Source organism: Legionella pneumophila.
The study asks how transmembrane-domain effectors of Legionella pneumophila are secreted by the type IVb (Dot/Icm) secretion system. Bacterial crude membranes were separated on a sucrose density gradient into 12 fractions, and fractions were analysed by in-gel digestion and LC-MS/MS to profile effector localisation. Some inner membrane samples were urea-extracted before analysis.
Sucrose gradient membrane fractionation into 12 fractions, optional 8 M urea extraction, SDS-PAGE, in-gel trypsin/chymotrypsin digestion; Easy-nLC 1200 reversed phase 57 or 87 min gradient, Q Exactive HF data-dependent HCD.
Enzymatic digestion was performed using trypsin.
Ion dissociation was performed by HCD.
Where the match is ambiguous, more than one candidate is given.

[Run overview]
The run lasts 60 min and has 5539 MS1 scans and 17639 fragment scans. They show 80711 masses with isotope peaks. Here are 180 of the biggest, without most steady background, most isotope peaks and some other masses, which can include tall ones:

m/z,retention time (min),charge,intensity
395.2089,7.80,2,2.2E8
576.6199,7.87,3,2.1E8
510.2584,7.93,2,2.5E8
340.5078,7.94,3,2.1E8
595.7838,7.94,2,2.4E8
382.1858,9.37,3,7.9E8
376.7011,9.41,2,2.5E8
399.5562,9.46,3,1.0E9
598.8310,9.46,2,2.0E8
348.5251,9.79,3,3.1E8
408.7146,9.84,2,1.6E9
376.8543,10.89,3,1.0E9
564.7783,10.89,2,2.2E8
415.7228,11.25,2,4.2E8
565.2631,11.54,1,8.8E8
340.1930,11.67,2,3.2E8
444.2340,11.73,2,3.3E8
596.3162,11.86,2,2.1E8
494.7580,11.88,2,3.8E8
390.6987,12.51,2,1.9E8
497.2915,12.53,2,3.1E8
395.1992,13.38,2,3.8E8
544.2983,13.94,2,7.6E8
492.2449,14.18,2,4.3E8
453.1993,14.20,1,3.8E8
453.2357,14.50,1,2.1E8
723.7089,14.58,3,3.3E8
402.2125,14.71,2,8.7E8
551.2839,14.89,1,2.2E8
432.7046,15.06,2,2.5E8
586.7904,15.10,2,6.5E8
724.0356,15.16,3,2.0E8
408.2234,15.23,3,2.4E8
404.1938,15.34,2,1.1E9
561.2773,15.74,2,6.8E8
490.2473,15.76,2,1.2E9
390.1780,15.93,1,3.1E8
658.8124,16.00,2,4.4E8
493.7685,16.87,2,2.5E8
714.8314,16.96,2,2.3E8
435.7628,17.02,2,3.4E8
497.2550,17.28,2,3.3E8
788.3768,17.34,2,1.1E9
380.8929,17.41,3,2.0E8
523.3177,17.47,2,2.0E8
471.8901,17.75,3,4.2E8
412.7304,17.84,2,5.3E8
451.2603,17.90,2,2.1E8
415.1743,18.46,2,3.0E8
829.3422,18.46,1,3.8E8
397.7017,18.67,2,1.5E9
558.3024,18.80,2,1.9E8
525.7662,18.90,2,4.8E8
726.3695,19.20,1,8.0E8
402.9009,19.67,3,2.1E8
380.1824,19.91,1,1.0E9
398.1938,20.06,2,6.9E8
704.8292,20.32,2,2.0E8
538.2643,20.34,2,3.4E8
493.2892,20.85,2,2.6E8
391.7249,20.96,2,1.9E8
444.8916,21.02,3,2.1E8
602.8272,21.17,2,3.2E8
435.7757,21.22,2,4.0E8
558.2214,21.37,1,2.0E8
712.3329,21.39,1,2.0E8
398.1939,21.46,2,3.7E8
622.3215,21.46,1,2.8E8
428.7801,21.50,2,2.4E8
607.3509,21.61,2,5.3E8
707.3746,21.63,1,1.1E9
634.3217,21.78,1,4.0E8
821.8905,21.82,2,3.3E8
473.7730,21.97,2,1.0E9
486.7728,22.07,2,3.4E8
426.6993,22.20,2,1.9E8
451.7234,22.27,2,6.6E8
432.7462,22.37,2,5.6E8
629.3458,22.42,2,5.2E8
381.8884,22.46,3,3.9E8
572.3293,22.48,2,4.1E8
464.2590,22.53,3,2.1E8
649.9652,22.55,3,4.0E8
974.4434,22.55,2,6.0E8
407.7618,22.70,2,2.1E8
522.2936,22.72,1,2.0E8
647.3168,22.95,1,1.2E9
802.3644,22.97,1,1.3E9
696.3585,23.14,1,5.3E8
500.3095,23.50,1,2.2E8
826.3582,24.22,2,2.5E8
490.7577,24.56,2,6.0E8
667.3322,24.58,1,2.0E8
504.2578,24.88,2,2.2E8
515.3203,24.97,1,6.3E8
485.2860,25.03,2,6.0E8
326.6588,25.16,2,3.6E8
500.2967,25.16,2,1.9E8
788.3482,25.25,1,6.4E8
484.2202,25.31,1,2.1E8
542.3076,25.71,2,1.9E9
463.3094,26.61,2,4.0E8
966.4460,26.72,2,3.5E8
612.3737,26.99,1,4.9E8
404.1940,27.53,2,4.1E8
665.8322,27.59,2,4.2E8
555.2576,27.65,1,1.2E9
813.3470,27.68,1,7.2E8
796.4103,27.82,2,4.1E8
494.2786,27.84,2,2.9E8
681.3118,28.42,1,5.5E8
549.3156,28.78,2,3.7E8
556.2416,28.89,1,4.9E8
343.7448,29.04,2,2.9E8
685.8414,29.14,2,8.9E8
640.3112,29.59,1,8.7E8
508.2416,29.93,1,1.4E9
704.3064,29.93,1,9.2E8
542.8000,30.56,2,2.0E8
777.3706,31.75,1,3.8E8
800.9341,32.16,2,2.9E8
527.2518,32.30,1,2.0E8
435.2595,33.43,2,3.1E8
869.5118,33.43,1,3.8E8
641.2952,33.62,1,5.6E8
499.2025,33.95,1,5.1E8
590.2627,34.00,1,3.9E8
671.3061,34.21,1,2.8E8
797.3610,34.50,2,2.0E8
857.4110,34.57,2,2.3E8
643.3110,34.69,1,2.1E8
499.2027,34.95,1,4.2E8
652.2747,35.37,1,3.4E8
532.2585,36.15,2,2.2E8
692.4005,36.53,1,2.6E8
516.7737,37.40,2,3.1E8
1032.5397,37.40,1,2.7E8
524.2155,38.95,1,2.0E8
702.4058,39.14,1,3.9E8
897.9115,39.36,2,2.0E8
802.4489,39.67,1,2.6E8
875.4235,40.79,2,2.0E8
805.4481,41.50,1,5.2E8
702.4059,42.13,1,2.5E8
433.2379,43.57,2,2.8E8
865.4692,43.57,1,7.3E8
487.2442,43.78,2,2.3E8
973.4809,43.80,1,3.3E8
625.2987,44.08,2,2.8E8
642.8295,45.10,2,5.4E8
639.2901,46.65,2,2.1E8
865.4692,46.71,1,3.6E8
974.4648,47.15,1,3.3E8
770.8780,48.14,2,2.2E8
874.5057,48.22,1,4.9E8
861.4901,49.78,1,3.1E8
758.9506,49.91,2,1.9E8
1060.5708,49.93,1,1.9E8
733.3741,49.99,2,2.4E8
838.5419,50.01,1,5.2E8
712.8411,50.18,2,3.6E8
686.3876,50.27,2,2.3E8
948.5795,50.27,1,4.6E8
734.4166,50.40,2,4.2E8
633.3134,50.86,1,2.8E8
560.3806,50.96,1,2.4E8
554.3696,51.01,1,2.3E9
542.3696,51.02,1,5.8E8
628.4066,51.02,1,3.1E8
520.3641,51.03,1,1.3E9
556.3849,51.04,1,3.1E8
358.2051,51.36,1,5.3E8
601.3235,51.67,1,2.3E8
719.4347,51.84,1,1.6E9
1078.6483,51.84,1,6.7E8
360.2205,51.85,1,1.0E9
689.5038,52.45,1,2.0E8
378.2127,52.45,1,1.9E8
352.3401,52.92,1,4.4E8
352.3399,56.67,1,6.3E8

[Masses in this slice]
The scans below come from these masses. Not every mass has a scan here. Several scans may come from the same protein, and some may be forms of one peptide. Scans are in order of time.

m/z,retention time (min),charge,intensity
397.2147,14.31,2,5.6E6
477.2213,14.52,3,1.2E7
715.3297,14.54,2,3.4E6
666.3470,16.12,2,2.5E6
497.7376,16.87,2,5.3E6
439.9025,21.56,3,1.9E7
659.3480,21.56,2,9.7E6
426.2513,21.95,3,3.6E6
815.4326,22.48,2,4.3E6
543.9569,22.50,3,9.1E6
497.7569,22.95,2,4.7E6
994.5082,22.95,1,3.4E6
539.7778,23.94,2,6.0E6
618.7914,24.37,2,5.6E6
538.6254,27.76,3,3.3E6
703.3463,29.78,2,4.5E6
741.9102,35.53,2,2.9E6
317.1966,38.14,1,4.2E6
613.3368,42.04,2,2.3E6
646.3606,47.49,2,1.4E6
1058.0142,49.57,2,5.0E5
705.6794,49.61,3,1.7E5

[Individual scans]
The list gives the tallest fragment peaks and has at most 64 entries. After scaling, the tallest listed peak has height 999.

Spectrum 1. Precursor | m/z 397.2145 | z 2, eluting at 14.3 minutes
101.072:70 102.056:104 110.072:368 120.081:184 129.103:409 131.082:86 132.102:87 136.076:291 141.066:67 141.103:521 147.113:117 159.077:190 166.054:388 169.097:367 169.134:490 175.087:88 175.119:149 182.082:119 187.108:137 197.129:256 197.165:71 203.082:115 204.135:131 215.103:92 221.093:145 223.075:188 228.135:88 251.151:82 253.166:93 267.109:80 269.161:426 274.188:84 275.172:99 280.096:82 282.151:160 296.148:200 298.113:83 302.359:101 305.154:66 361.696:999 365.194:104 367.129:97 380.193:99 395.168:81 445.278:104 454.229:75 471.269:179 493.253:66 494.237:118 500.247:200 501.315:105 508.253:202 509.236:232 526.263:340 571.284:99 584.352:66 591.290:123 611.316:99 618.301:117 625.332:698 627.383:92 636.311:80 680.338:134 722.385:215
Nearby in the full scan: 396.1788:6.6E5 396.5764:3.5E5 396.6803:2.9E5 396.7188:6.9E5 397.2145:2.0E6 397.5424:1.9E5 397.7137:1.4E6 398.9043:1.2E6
Peak annotations: y6(2+) at 361.696; y5 at 625.332; a2 at 141.103; y2 at 269.161; imm(H) at 110.072; b2 at 169.097; y4 at 526.263; y4-NH3 at 509.236; y6 at 722.385; y4-H2O at 508.253; internal PVQEH at 591.290; internal VQEH at 494.237; imm(E) at 102.056; y3-H2O at 380.193; y1 at 132.102; y2-H2O at 251.151; internal QEH at 395.168; internal PVQE at 454.229; imm(Q) at 101.072
Proposed sequence: APVQEHL, 98%

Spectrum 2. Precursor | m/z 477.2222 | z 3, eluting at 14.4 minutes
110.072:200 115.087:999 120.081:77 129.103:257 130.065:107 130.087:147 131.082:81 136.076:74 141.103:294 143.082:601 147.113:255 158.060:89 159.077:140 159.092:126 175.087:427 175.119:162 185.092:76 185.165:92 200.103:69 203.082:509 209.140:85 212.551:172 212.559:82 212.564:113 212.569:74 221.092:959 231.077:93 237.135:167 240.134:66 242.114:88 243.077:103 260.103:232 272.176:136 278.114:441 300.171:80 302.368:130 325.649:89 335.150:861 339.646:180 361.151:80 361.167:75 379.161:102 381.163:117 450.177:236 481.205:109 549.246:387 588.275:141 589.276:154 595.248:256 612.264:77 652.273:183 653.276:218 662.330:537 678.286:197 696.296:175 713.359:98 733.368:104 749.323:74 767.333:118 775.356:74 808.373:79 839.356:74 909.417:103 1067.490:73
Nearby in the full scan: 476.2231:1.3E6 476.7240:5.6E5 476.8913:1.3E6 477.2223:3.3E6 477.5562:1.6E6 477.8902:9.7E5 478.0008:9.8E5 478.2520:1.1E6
Peak annotations: y2 at 335.150; y5 at 662.330; y4 at 549.246; b5 at 595.248; y3 at 450.177; imm(H) at 110.072; b6-H2O at 678.286; b6-H2O(2+) at 339.646; b6 at 696.296; b2 at 237.135; y1 at 175.119; b7 at 767.333; b4 at 481.205; y6 at 733.368; a2 at 209.140; b7-H2O at 749.323
Proposed sequence: HVDENTALVDC(+57.02)R isolated at M+1, 90%

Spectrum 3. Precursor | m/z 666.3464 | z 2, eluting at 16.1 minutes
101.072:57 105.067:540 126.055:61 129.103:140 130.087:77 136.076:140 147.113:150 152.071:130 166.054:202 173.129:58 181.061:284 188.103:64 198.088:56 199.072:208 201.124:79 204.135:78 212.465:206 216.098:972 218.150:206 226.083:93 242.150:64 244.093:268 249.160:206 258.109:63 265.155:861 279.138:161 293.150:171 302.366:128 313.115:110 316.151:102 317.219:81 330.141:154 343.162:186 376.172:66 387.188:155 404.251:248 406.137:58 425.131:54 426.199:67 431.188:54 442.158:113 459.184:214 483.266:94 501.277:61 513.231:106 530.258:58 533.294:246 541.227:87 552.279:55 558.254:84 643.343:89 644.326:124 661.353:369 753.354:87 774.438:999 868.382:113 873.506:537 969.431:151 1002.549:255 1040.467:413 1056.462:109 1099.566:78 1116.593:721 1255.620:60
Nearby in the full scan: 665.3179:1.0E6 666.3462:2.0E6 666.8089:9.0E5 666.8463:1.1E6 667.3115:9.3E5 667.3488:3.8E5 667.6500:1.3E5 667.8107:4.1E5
Peak annotations: y7 at 774.438; b2 at 216.098; y10 at 1116.593; y8 at 873.506; y6 at 661.353; internal NE at 244.093; y9 at 1002.549; y4 at 404.251; y5 at 533.294; b4 at 459.184; b2-NH3 at 199.072; y2 at 218.150; internal NEV at 343.162; internal ESVA at 387.188; b3 at 330.141; y1 at 147.113; y1-H2O at 129.103; y6-NH3 at 644.326; b4-NH3 at 442.158; b3-NH3 at 313.115; internal ESV at 316.151; internal NE-H2O at 226.083; y6-H2O at 643.343; b5-NH3 at 541.227; b5 at 558.254; y3 at 317.219; y2-NH3 at 201.124; y10-NH3 at 1099.566; y1-NH3 at 130.087; a2 at 188.103; internal IQ at 242.150; internal QE at 258.109; a5 at 530.258; imm(Q) at 101.072; b2-H2O at 198.088; a4 at 431.188
Proposed sequence: SQNEVIQESVAK, 99%

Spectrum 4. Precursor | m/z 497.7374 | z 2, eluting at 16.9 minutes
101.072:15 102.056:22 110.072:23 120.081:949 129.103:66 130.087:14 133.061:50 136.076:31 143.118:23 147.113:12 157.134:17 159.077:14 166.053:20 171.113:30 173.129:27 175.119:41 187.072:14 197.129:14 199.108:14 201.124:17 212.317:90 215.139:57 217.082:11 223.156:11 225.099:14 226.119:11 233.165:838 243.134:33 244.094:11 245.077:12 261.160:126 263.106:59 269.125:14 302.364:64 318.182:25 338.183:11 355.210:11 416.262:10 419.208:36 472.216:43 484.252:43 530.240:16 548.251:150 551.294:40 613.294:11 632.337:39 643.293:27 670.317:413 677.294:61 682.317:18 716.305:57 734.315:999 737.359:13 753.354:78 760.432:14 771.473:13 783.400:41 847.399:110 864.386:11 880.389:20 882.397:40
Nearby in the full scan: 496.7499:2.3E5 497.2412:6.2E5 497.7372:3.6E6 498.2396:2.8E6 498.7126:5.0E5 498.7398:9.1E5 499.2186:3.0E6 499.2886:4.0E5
Peak annotations: y6 at 734.315; imm(F) at 120.081; a2 at 233.165; y6-CH4SO at 670.317; y4 at 548.251; b2 at 261.160; y7 at 847.399; y5 at 677.294; y2 at 263.106; y6-H2O at 716.305; internal GEER at 472.216; y4-CH4SO at 484.252; y7-CH4SO at 783.400; y3 at 419.208; internal LG at 171.113; b3 at 318.182; internal LG-CO at 143.118; imm(E) at 102.056; y1 at 166.053; y4-H2O at 530.240; internal GE at 187.072; y2-CH4SO at 199.108; internal GE-CO at 159.077; y5-CH4SO at 613.294; y3-CH4SO at 355.210
Proposed sequence: FLGEERPM(+15.99), 99%

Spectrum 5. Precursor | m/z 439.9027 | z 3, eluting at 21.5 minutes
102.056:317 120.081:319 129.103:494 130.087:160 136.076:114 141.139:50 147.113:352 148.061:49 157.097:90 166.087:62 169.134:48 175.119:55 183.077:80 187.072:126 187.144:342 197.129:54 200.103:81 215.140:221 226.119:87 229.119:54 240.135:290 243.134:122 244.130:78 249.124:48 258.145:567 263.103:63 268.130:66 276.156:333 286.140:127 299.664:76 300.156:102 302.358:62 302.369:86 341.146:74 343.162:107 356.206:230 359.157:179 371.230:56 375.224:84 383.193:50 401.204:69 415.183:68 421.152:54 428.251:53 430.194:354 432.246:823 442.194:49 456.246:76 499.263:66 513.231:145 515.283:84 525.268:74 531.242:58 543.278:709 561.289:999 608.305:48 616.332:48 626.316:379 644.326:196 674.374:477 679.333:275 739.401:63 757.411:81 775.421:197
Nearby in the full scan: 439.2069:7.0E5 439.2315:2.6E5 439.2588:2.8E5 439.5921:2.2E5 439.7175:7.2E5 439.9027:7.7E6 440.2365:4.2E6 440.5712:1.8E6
Peak annotations: y5 at 561.289; y4 at 432.246; b5 at 543.278; y2-H2O at 258.145; y1-H2O at 129.103; y6 at 674.374; b6-H2O at 626.316; b4 at 430.194; y1 at 147.113; internal LT-CO at 187.144; y2 at 276.156; imm(E) at 102.056; internal LT at 215.140; y7 at 775.421; b6 at 644.326; b3 at 359.157; y1-NH3 at 130.087; internal EGV at 286.140; internal DA at 187.072; internal LE at 243.134; internal DAL at 300.156; internal GV at 157.097; b2-H2O at 226.119; a5 at 515.283; y3 at 375.224; b7 at 757.411; b2 at 244.130; b5-H2O at 525.268; b3-H2O at 341.146; internal DALT at 401.204; internal EGVE at 415.183; internal EGV-H2O at 268.130; b7-H2O at 739.401; internal VE at 229.119; internal LT-H2O at 197.129; internal KDAL at 428.251; a6 at 616.332
Proposed sequence: DKDALTLEGVEK, 99%

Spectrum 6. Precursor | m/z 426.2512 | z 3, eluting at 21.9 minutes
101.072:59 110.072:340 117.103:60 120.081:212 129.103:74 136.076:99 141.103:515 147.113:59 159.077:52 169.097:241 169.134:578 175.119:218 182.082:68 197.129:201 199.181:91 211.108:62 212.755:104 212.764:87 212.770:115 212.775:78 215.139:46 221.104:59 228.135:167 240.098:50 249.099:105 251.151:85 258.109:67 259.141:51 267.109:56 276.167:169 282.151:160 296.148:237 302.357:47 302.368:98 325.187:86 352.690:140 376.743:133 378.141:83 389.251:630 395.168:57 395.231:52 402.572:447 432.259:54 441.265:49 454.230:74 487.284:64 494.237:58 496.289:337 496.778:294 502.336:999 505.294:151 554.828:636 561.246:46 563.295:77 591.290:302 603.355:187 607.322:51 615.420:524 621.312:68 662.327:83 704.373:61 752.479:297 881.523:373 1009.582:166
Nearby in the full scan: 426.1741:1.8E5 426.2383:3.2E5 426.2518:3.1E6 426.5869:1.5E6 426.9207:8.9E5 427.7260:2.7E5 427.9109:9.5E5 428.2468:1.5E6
Against scan 1, this peptide measures about 483.32 Da heavier. The peaks in common include that scan's b2. Moved by the same mass, divided by the ion's charge: that scan's y1 to 615.420 (y5 here), y2 to 752.479 (y6 here), y4 to 1009.582 (y8 here), y6(2+) to 603.355 (y10(2+) here).
Peak annotations: y4 at 502.336; y9(2+) at 554.828; y3 at 389.251; internal PV-CO at 169.134; y5 at 615.420; a2 at 141.103; y10(3+) at 402.572; y7 at 881.523; imm(H) at 110.072; y8-H2O(2+) at 496.289; internal PVQEH at 591.290; y6 at 752.479; y8-NH3(2+) at 496.778; b2 at 169.097; y1 at 175.119; internal PV at 197.129; y10(2+) at 603.355; y2 at 276.167; internal VQ at 228.135; y8 at 1009.582; y8(2+) at 505.294; y6(2+) at 376.743; internal EH-H2O at 249.099; internal PVQ at 325.187; internal HL at 251.151; b6 at 662.327; internal PVQE at 454.230; internal QE at 258.109; internal PVQEHL at 704.373; imm(Q) at 101.072; internal VQEH at 494.237; internal QEH at 395.168; internal EH at 267.109; y7-H2O(2+) at 432.259; y2-NH3 at 259.141; internal QE-H2O at 240.098; y7(2+) at 441.265; internal LT at 215.139
Proposed sequence: APVQEHLLLTR, 99%

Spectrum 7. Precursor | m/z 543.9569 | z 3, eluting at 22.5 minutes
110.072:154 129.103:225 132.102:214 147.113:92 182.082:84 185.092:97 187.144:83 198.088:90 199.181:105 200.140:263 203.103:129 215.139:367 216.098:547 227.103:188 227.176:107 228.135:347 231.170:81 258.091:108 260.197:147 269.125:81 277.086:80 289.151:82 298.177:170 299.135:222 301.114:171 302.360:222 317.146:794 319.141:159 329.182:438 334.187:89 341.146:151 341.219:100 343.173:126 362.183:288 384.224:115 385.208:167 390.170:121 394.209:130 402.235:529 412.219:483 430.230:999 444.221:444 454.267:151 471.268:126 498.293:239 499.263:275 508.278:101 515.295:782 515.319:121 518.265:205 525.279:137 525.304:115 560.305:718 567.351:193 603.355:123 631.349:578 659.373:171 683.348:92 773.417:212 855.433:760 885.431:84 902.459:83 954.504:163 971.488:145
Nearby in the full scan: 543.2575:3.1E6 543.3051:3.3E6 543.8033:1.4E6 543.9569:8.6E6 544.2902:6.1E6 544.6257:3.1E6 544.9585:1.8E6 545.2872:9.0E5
Peak annotations: y5 at 560.305; b5 at 631.349; y1-H2O at 129.103; y7 at 773.417; b4 at 518.265; b5-CH4SO at 567.351; y6 at 659.373; b4-CH4SO at 454.267; y2 at 260.197; b8 at 971.488; a5 at 603.355; y1 at 147.113; y8-NH3 at 885.431; y8 at 902.459
Proposed sequence: KIEM(+15.99)LPENVGNEIK, 99%

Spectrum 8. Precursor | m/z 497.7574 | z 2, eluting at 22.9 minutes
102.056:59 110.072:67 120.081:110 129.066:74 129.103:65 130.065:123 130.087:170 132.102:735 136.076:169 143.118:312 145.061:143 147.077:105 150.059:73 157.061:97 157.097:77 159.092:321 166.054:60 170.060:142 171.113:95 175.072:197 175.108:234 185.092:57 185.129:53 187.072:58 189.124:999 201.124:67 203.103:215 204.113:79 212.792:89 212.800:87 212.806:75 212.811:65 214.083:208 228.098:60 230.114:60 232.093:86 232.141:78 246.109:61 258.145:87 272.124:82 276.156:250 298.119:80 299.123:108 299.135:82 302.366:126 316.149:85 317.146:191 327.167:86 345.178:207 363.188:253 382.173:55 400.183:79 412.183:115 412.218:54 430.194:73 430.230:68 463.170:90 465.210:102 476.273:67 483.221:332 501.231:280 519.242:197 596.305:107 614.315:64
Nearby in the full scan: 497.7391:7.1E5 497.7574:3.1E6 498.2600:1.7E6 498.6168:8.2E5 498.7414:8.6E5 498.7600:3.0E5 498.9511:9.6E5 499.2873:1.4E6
Peak annotations: y2 at 189.124; y1 at 132.102; b6-H2O at 501.231; y4 at 363.188; y3 at 276.156; a2 at 175.108; b2 at 203.103; internal SSG-H2O at 214.083; y4-H2O at 345.178; internal SS at 175.072; b6 at 519.242; internal SSAA at 317.146; internal SG at 145.061; internal SS-CO at 147.077; internal SS-H2O at 157.061; y2-H2O at 171.113; y3-H2O at 258.145; internal SSG at 232.093; b3-H2O at 272.124; b5-H2O at 430.194; y5 at 476.273; internal IS at 201.124; b7-H2O at 614.315; internal SSA at 246.109; internal SSA-H2O at 228.098; internal SAA at 230.114; b2-H2O at 185.092; internal AI at 185.129
Proposed sequence: TTSSAAISSGL, 99%

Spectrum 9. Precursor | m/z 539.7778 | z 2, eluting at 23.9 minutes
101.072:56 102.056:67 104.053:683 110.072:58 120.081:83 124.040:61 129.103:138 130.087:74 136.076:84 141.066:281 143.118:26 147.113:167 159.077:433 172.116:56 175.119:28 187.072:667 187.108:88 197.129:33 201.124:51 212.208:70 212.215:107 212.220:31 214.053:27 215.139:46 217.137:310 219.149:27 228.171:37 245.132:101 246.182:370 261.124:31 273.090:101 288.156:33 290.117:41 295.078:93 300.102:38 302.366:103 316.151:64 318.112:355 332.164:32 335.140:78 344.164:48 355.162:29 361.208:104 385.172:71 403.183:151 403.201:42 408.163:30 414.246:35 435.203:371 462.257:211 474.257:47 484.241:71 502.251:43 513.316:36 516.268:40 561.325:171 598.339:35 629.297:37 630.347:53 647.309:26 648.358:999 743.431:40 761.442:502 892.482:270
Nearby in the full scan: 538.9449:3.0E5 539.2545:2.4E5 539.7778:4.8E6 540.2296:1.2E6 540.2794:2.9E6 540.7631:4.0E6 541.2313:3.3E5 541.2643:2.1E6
Peak annotations: y6 at 648.358; imm(M) at 104.053; b2 at 187.072; y7 at 761.442; a2 at 159.077; y2 at 246.182; b3 at 318.112; internal ML-CO at 217.137; y8 at 892.482; y4 at 462.257; y5 at 561.325; y1 at 147.113; internal SVTD at 403.183; y1-H2O at 129.103; y3 at 361.208; internal ML at 245.132; internal SV at 187.108; y1-NH3 at 130.087; imm(E) at 102.056; internal VTD at 316.151; y6-H2O at 630.347; internal LS at 201.124; a3 at 290.117; y7-H2O at 743.431; b3-H2O at 300.102; y2-H2O at 228.171; internal SVT at 288.156; internal MLS at 332.164
Proposed sequence: GEMLSVTDVK, 99%

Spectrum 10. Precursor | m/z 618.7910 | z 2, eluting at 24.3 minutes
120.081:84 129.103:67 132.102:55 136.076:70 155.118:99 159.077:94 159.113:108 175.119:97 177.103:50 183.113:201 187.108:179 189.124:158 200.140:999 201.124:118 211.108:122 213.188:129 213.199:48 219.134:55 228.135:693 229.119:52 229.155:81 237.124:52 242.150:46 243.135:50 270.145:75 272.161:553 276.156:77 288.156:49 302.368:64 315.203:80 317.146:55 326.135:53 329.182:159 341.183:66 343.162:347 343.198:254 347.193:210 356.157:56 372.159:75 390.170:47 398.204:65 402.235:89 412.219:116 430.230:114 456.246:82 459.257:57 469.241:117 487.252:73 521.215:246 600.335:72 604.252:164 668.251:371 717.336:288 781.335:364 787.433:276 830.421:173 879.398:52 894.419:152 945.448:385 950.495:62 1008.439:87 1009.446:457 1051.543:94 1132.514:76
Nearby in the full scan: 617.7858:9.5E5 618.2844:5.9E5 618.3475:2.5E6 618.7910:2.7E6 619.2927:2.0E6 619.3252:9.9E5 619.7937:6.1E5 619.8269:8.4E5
Peak annotations: a2 at 200.140; b2 at 228.135; y8 at 1009.446; y8-CH4SO at 945.448; y5 at 668.251; y6 at 781.335; b3 at 343.162; y6-CH4SO at 717.336; y4 at 521.215; y7-CH4SO at 830.421; y5-CH4SO at 604.252; y7 at 894.419; b2-NH3 at 211.108; y1 at 175.119; b4 at 456.246; b3-NH3 at 326.135
Proposed sequence: NLDIIM(+15.99)GC(+57.02)ER, 99%

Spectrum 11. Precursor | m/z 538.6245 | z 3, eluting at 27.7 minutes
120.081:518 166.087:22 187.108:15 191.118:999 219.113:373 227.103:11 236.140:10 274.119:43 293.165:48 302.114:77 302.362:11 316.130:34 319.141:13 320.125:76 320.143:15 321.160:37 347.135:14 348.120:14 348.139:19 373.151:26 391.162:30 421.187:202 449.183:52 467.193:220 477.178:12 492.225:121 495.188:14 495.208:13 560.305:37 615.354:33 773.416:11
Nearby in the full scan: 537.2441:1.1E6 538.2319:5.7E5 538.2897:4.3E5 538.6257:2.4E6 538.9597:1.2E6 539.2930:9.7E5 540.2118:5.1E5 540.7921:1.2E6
Compared with scan 7, the neutral mass is about 16.00 Da lighter. The peaks in common include scan 7's y5 and y7. Moved by the same mass: that scan's b5 to 615.354.
Peak annotations: y5 at 560.305; b5 at 615.354; y7 at 773.416
Proposed sequence: KIEMLPENVGNEIK, 60% / another sequence or form, 40%

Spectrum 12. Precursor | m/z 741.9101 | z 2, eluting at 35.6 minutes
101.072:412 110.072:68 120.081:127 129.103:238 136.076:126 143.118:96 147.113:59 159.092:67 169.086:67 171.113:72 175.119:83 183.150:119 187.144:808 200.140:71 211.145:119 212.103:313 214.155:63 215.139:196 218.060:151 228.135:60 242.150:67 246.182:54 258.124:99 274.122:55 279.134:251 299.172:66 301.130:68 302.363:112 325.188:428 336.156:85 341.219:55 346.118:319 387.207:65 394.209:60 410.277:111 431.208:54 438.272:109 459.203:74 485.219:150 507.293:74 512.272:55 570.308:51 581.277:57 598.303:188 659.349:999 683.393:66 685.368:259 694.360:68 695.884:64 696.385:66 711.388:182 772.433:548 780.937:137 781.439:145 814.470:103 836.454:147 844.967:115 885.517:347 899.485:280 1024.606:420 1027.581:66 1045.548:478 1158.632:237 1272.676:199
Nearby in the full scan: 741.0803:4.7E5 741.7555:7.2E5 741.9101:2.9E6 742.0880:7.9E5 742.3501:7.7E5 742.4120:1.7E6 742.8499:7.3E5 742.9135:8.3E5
Peak annotations: y6 at 659.349; y7 at 772.433; y9 at 1045.548; b3 at 325.188; imm(Q) at 101.072; y8 at 885.517; internal PN at 212.103; y12(2+) at 685.368; y10 at 1158.632; y11 at 1272.676; b5 at 598.303; b6 at 711.388; internal PNLC(+57.02) at 485.219; b2 at 211.145; a2 at 183.150; a4 at 410.277; b4 at 438.272; y1 at 175.119; internal NL-CO at 200.140; b6-NH3 at 694.360; a6 at 683.393; internal LC(+57.02)I at 387.207; internal NL at 228.135; b5-NH3 at 581.277; internal LC(+57.02) at 274.122; a5 at 570.308
Proposed sequence: IPNLC(+57.02)ILPASQTR, 99%

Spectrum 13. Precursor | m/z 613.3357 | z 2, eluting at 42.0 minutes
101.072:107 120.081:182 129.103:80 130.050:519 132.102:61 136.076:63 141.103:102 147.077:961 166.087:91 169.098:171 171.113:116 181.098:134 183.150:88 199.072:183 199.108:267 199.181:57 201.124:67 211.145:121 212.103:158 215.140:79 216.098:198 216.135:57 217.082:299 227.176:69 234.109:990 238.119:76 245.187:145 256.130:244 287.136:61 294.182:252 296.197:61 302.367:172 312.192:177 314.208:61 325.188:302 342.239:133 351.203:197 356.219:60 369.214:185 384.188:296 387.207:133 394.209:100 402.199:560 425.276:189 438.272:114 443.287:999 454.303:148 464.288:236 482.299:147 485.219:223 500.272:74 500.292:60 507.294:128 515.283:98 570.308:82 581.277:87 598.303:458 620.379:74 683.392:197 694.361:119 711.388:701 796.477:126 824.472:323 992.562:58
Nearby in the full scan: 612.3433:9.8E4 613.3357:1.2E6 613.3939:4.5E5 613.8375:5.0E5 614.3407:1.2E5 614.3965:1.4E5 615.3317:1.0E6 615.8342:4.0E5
Against scan 12, the neutral mass is about 257.15 Da lighter. The peaks in common include that scan's b2, b3, b4, b5 and b6. Moved by the same mass: that scan's y6 to 402.199 (y4 here), y7 to 515.283 (y5 here).
Peak annotations: y2 at 234.109; y1 at 147.077; b6 at 711.388; y4 at 402.199; y1-NH3 at 130.050; b5 at 598.303; b7 at 824.472; b3 at 325.188; y2-NH3 at 217.082; y4-H2O at 384.188; internal PAS at 256.130; internal PNLC(+57.02) at 485.219; y2-H2O at 216.098; a6 at 683.392; internal LPAS at 369.214; internal PA at 169.098; internal PN at 212.103; internal LC(+57.02)I at 387.207; a7 at 796.477; b2 at 211.145; b6-NH3 at 694.361; b4 at 438.272; imm(Q) at 101.072; internal PA-CO at 141.103; y5 at 515.283; a2 at 183.150; b5-NH3 at 581.277; a5 at 570.308; internal PAS-H2O at 238.119; internal IL at 227.176; y3-H2O at 287.136; internal LC(+57.02)IL at 500.292; b9 at 992.562; internal IL-CO at 199.181
Proposed sequence: IPNLC(+57.02)ILPASQ, 99%

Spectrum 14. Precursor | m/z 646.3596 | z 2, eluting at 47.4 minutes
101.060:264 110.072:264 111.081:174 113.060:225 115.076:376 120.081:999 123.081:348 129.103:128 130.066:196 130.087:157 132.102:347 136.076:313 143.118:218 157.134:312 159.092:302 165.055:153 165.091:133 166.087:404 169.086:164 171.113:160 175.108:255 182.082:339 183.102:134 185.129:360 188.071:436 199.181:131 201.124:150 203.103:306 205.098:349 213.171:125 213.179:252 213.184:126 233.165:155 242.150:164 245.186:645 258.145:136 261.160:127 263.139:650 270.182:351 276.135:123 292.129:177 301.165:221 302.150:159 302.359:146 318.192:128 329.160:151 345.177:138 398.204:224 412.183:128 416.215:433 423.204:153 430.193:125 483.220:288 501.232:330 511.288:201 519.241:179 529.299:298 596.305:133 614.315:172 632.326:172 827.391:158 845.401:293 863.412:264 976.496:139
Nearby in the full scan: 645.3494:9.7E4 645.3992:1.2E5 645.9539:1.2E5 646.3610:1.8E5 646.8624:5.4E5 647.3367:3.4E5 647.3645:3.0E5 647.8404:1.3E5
Relative to scan 8, the neutral mass is about 297.20 Da heavier. Recurring here: scan 8's b2, b6 and y1.
Peak annotations: y2 at 245.186; y1 at 132.102; b6-H2O at 501.232; b2 at 203.103; b10-H2O at 845.401; b10 at 863.412; a2 at 175.108; b6 at 519.241; b7-H2O at 614.315; b7 at 632.326; internal GLA at 242.150; b11 at 976.496; internal ISSG at 345.177; internal SGL at 258.145; b5-H2O at 430.193
Proposed sequence: TTSSAAISSGLALL, 99%

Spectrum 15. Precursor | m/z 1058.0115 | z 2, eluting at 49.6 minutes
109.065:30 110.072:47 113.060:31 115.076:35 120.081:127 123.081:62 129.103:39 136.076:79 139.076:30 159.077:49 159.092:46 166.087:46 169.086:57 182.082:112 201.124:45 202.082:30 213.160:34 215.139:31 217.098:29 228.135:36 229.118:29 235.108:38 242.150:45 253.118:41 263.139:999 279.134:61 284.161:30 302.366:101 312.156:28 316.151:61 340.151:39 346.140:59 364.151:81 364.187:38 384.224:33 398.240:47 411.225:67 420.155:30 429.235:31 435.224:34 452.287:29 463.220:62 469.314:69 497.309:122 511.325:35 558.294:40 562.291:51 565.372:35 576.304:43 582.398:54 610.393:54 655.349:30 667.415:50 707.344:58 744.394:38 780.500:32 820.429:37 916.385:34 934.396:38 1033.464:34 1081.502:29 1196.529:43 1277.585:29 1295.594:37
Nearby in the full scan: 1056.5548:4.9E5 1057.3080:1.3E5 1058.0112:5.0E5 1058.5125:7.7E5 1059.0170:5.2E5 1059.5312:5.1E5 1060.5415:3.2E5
Peak annotations: y2 at 263.139; imm(F) at 120.081; b3 at 364.151; b4 at 463.220; internal SEV at 316.151; b3-H2O at 346.140; b6 at 707.344; internal GT at 159.077; y1 at 166.087; internal VT at 201.124; y11 at 1196.529; b5 at 576.304; b5-H2O at 558.294; y3 at 364.187; b2 at 235.108; y12 at 1295.594; b7 at 820.429; internal VL at 213.160; a4 at 435.224; internal SEVL at 429.235; internal TC(+57.02)GT at 420.155; b2-H2O at 217.098; y10 at 1081.502; internal EV at 229.118; y12-H2O at 1277.585
Proposed sequence: FSEVLMLVDGDKVTC(+57.02)GTPF, 99%

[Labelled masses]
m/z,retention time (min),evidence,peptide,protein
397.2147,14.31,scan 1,APVQEHL,minD
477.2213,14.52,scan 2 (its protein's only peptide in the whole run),HVDENTALVDC(+57.02)R isolated at M+1,Enhanced entry protein EnhB (A0A128W3H3) (rests on one peptide)
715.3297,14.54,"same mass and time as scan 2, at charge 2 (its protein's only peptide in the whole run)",HVDENTALVDC(+57.02)R isolated at M+1,Enhanced entry protein EnhB (A0A128W3H3) (rests on one peptide)
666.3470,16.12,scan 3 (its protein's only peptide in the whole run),SQNEVIQESVAK,Enhanced entry protein EnhB (A0A128W3H3) (rests on one peptide)
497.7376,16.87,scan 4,FLGEERPM(+15.99),minD
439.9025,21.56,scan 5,DKDALTLEGVEK,minD
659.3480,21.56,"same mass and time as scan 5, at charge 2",DKDALTLEGVEK,minD
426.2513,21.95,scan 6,APVQEHLLLTR,minD
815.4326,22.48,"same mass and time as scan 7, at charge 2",KIEM(+15.99)LPENVGNEIK,rplU
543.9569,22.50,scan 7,KIEM(+15.99)LPENVGNEIK,rplU
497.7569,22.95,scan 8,TTSSAAISSGL,minD
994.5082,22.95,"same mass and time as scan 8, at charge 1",TTSSAAISSGL,minD
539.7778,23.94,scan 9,GEMLSVTDVK,minD
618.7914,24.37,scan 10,NLDIIM(+15.99)GC(+57.02)ER,minD
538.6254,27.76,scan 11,KIEMLPENVGNEIK (uncertain),"rplU, if the peptide is right"
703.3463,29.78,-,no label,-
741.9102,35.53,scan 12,IPNLC(+57.02)ILPASQTR,minD
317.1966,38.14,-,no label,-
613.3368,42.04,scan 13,IPNLC(+57.02)ILPASQ,minD
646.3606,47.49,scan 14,TTSSAAISSGLALL,minD
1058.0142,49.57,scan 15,FSEVLMLVDGDKVTC(+57.02)GTPF,rplU
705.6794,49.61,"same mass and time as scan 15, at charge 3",FSEVLMLVDGDKVTC(+57.02)GTPF,rplU

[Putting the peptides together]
- Scans 1, 4, 5, 6, 8, 9, 10, 12, 13 and 14: 10 peptides of Septum site-determining protein MinD (minD, Q5ZUR8). These scans cover residues 17-30, 45-54, 80-104, 171-181, 190-199 and 245-252 of its 276 residues.
- Scans 2 and 3: 2 peptides of Enhanced entry protein EnhB (JBJ86_02935, A0A128W3H3). These scans cover residues 106-117 and 145-156 of its 162 residues.
- Scans 7 and 15: 2 peptides of Large ribosomal subunit protein bL21 (rplU, Q5ZS68). These scans cover residues 21-53 of its 103 residues. Scan 11 may belong here too.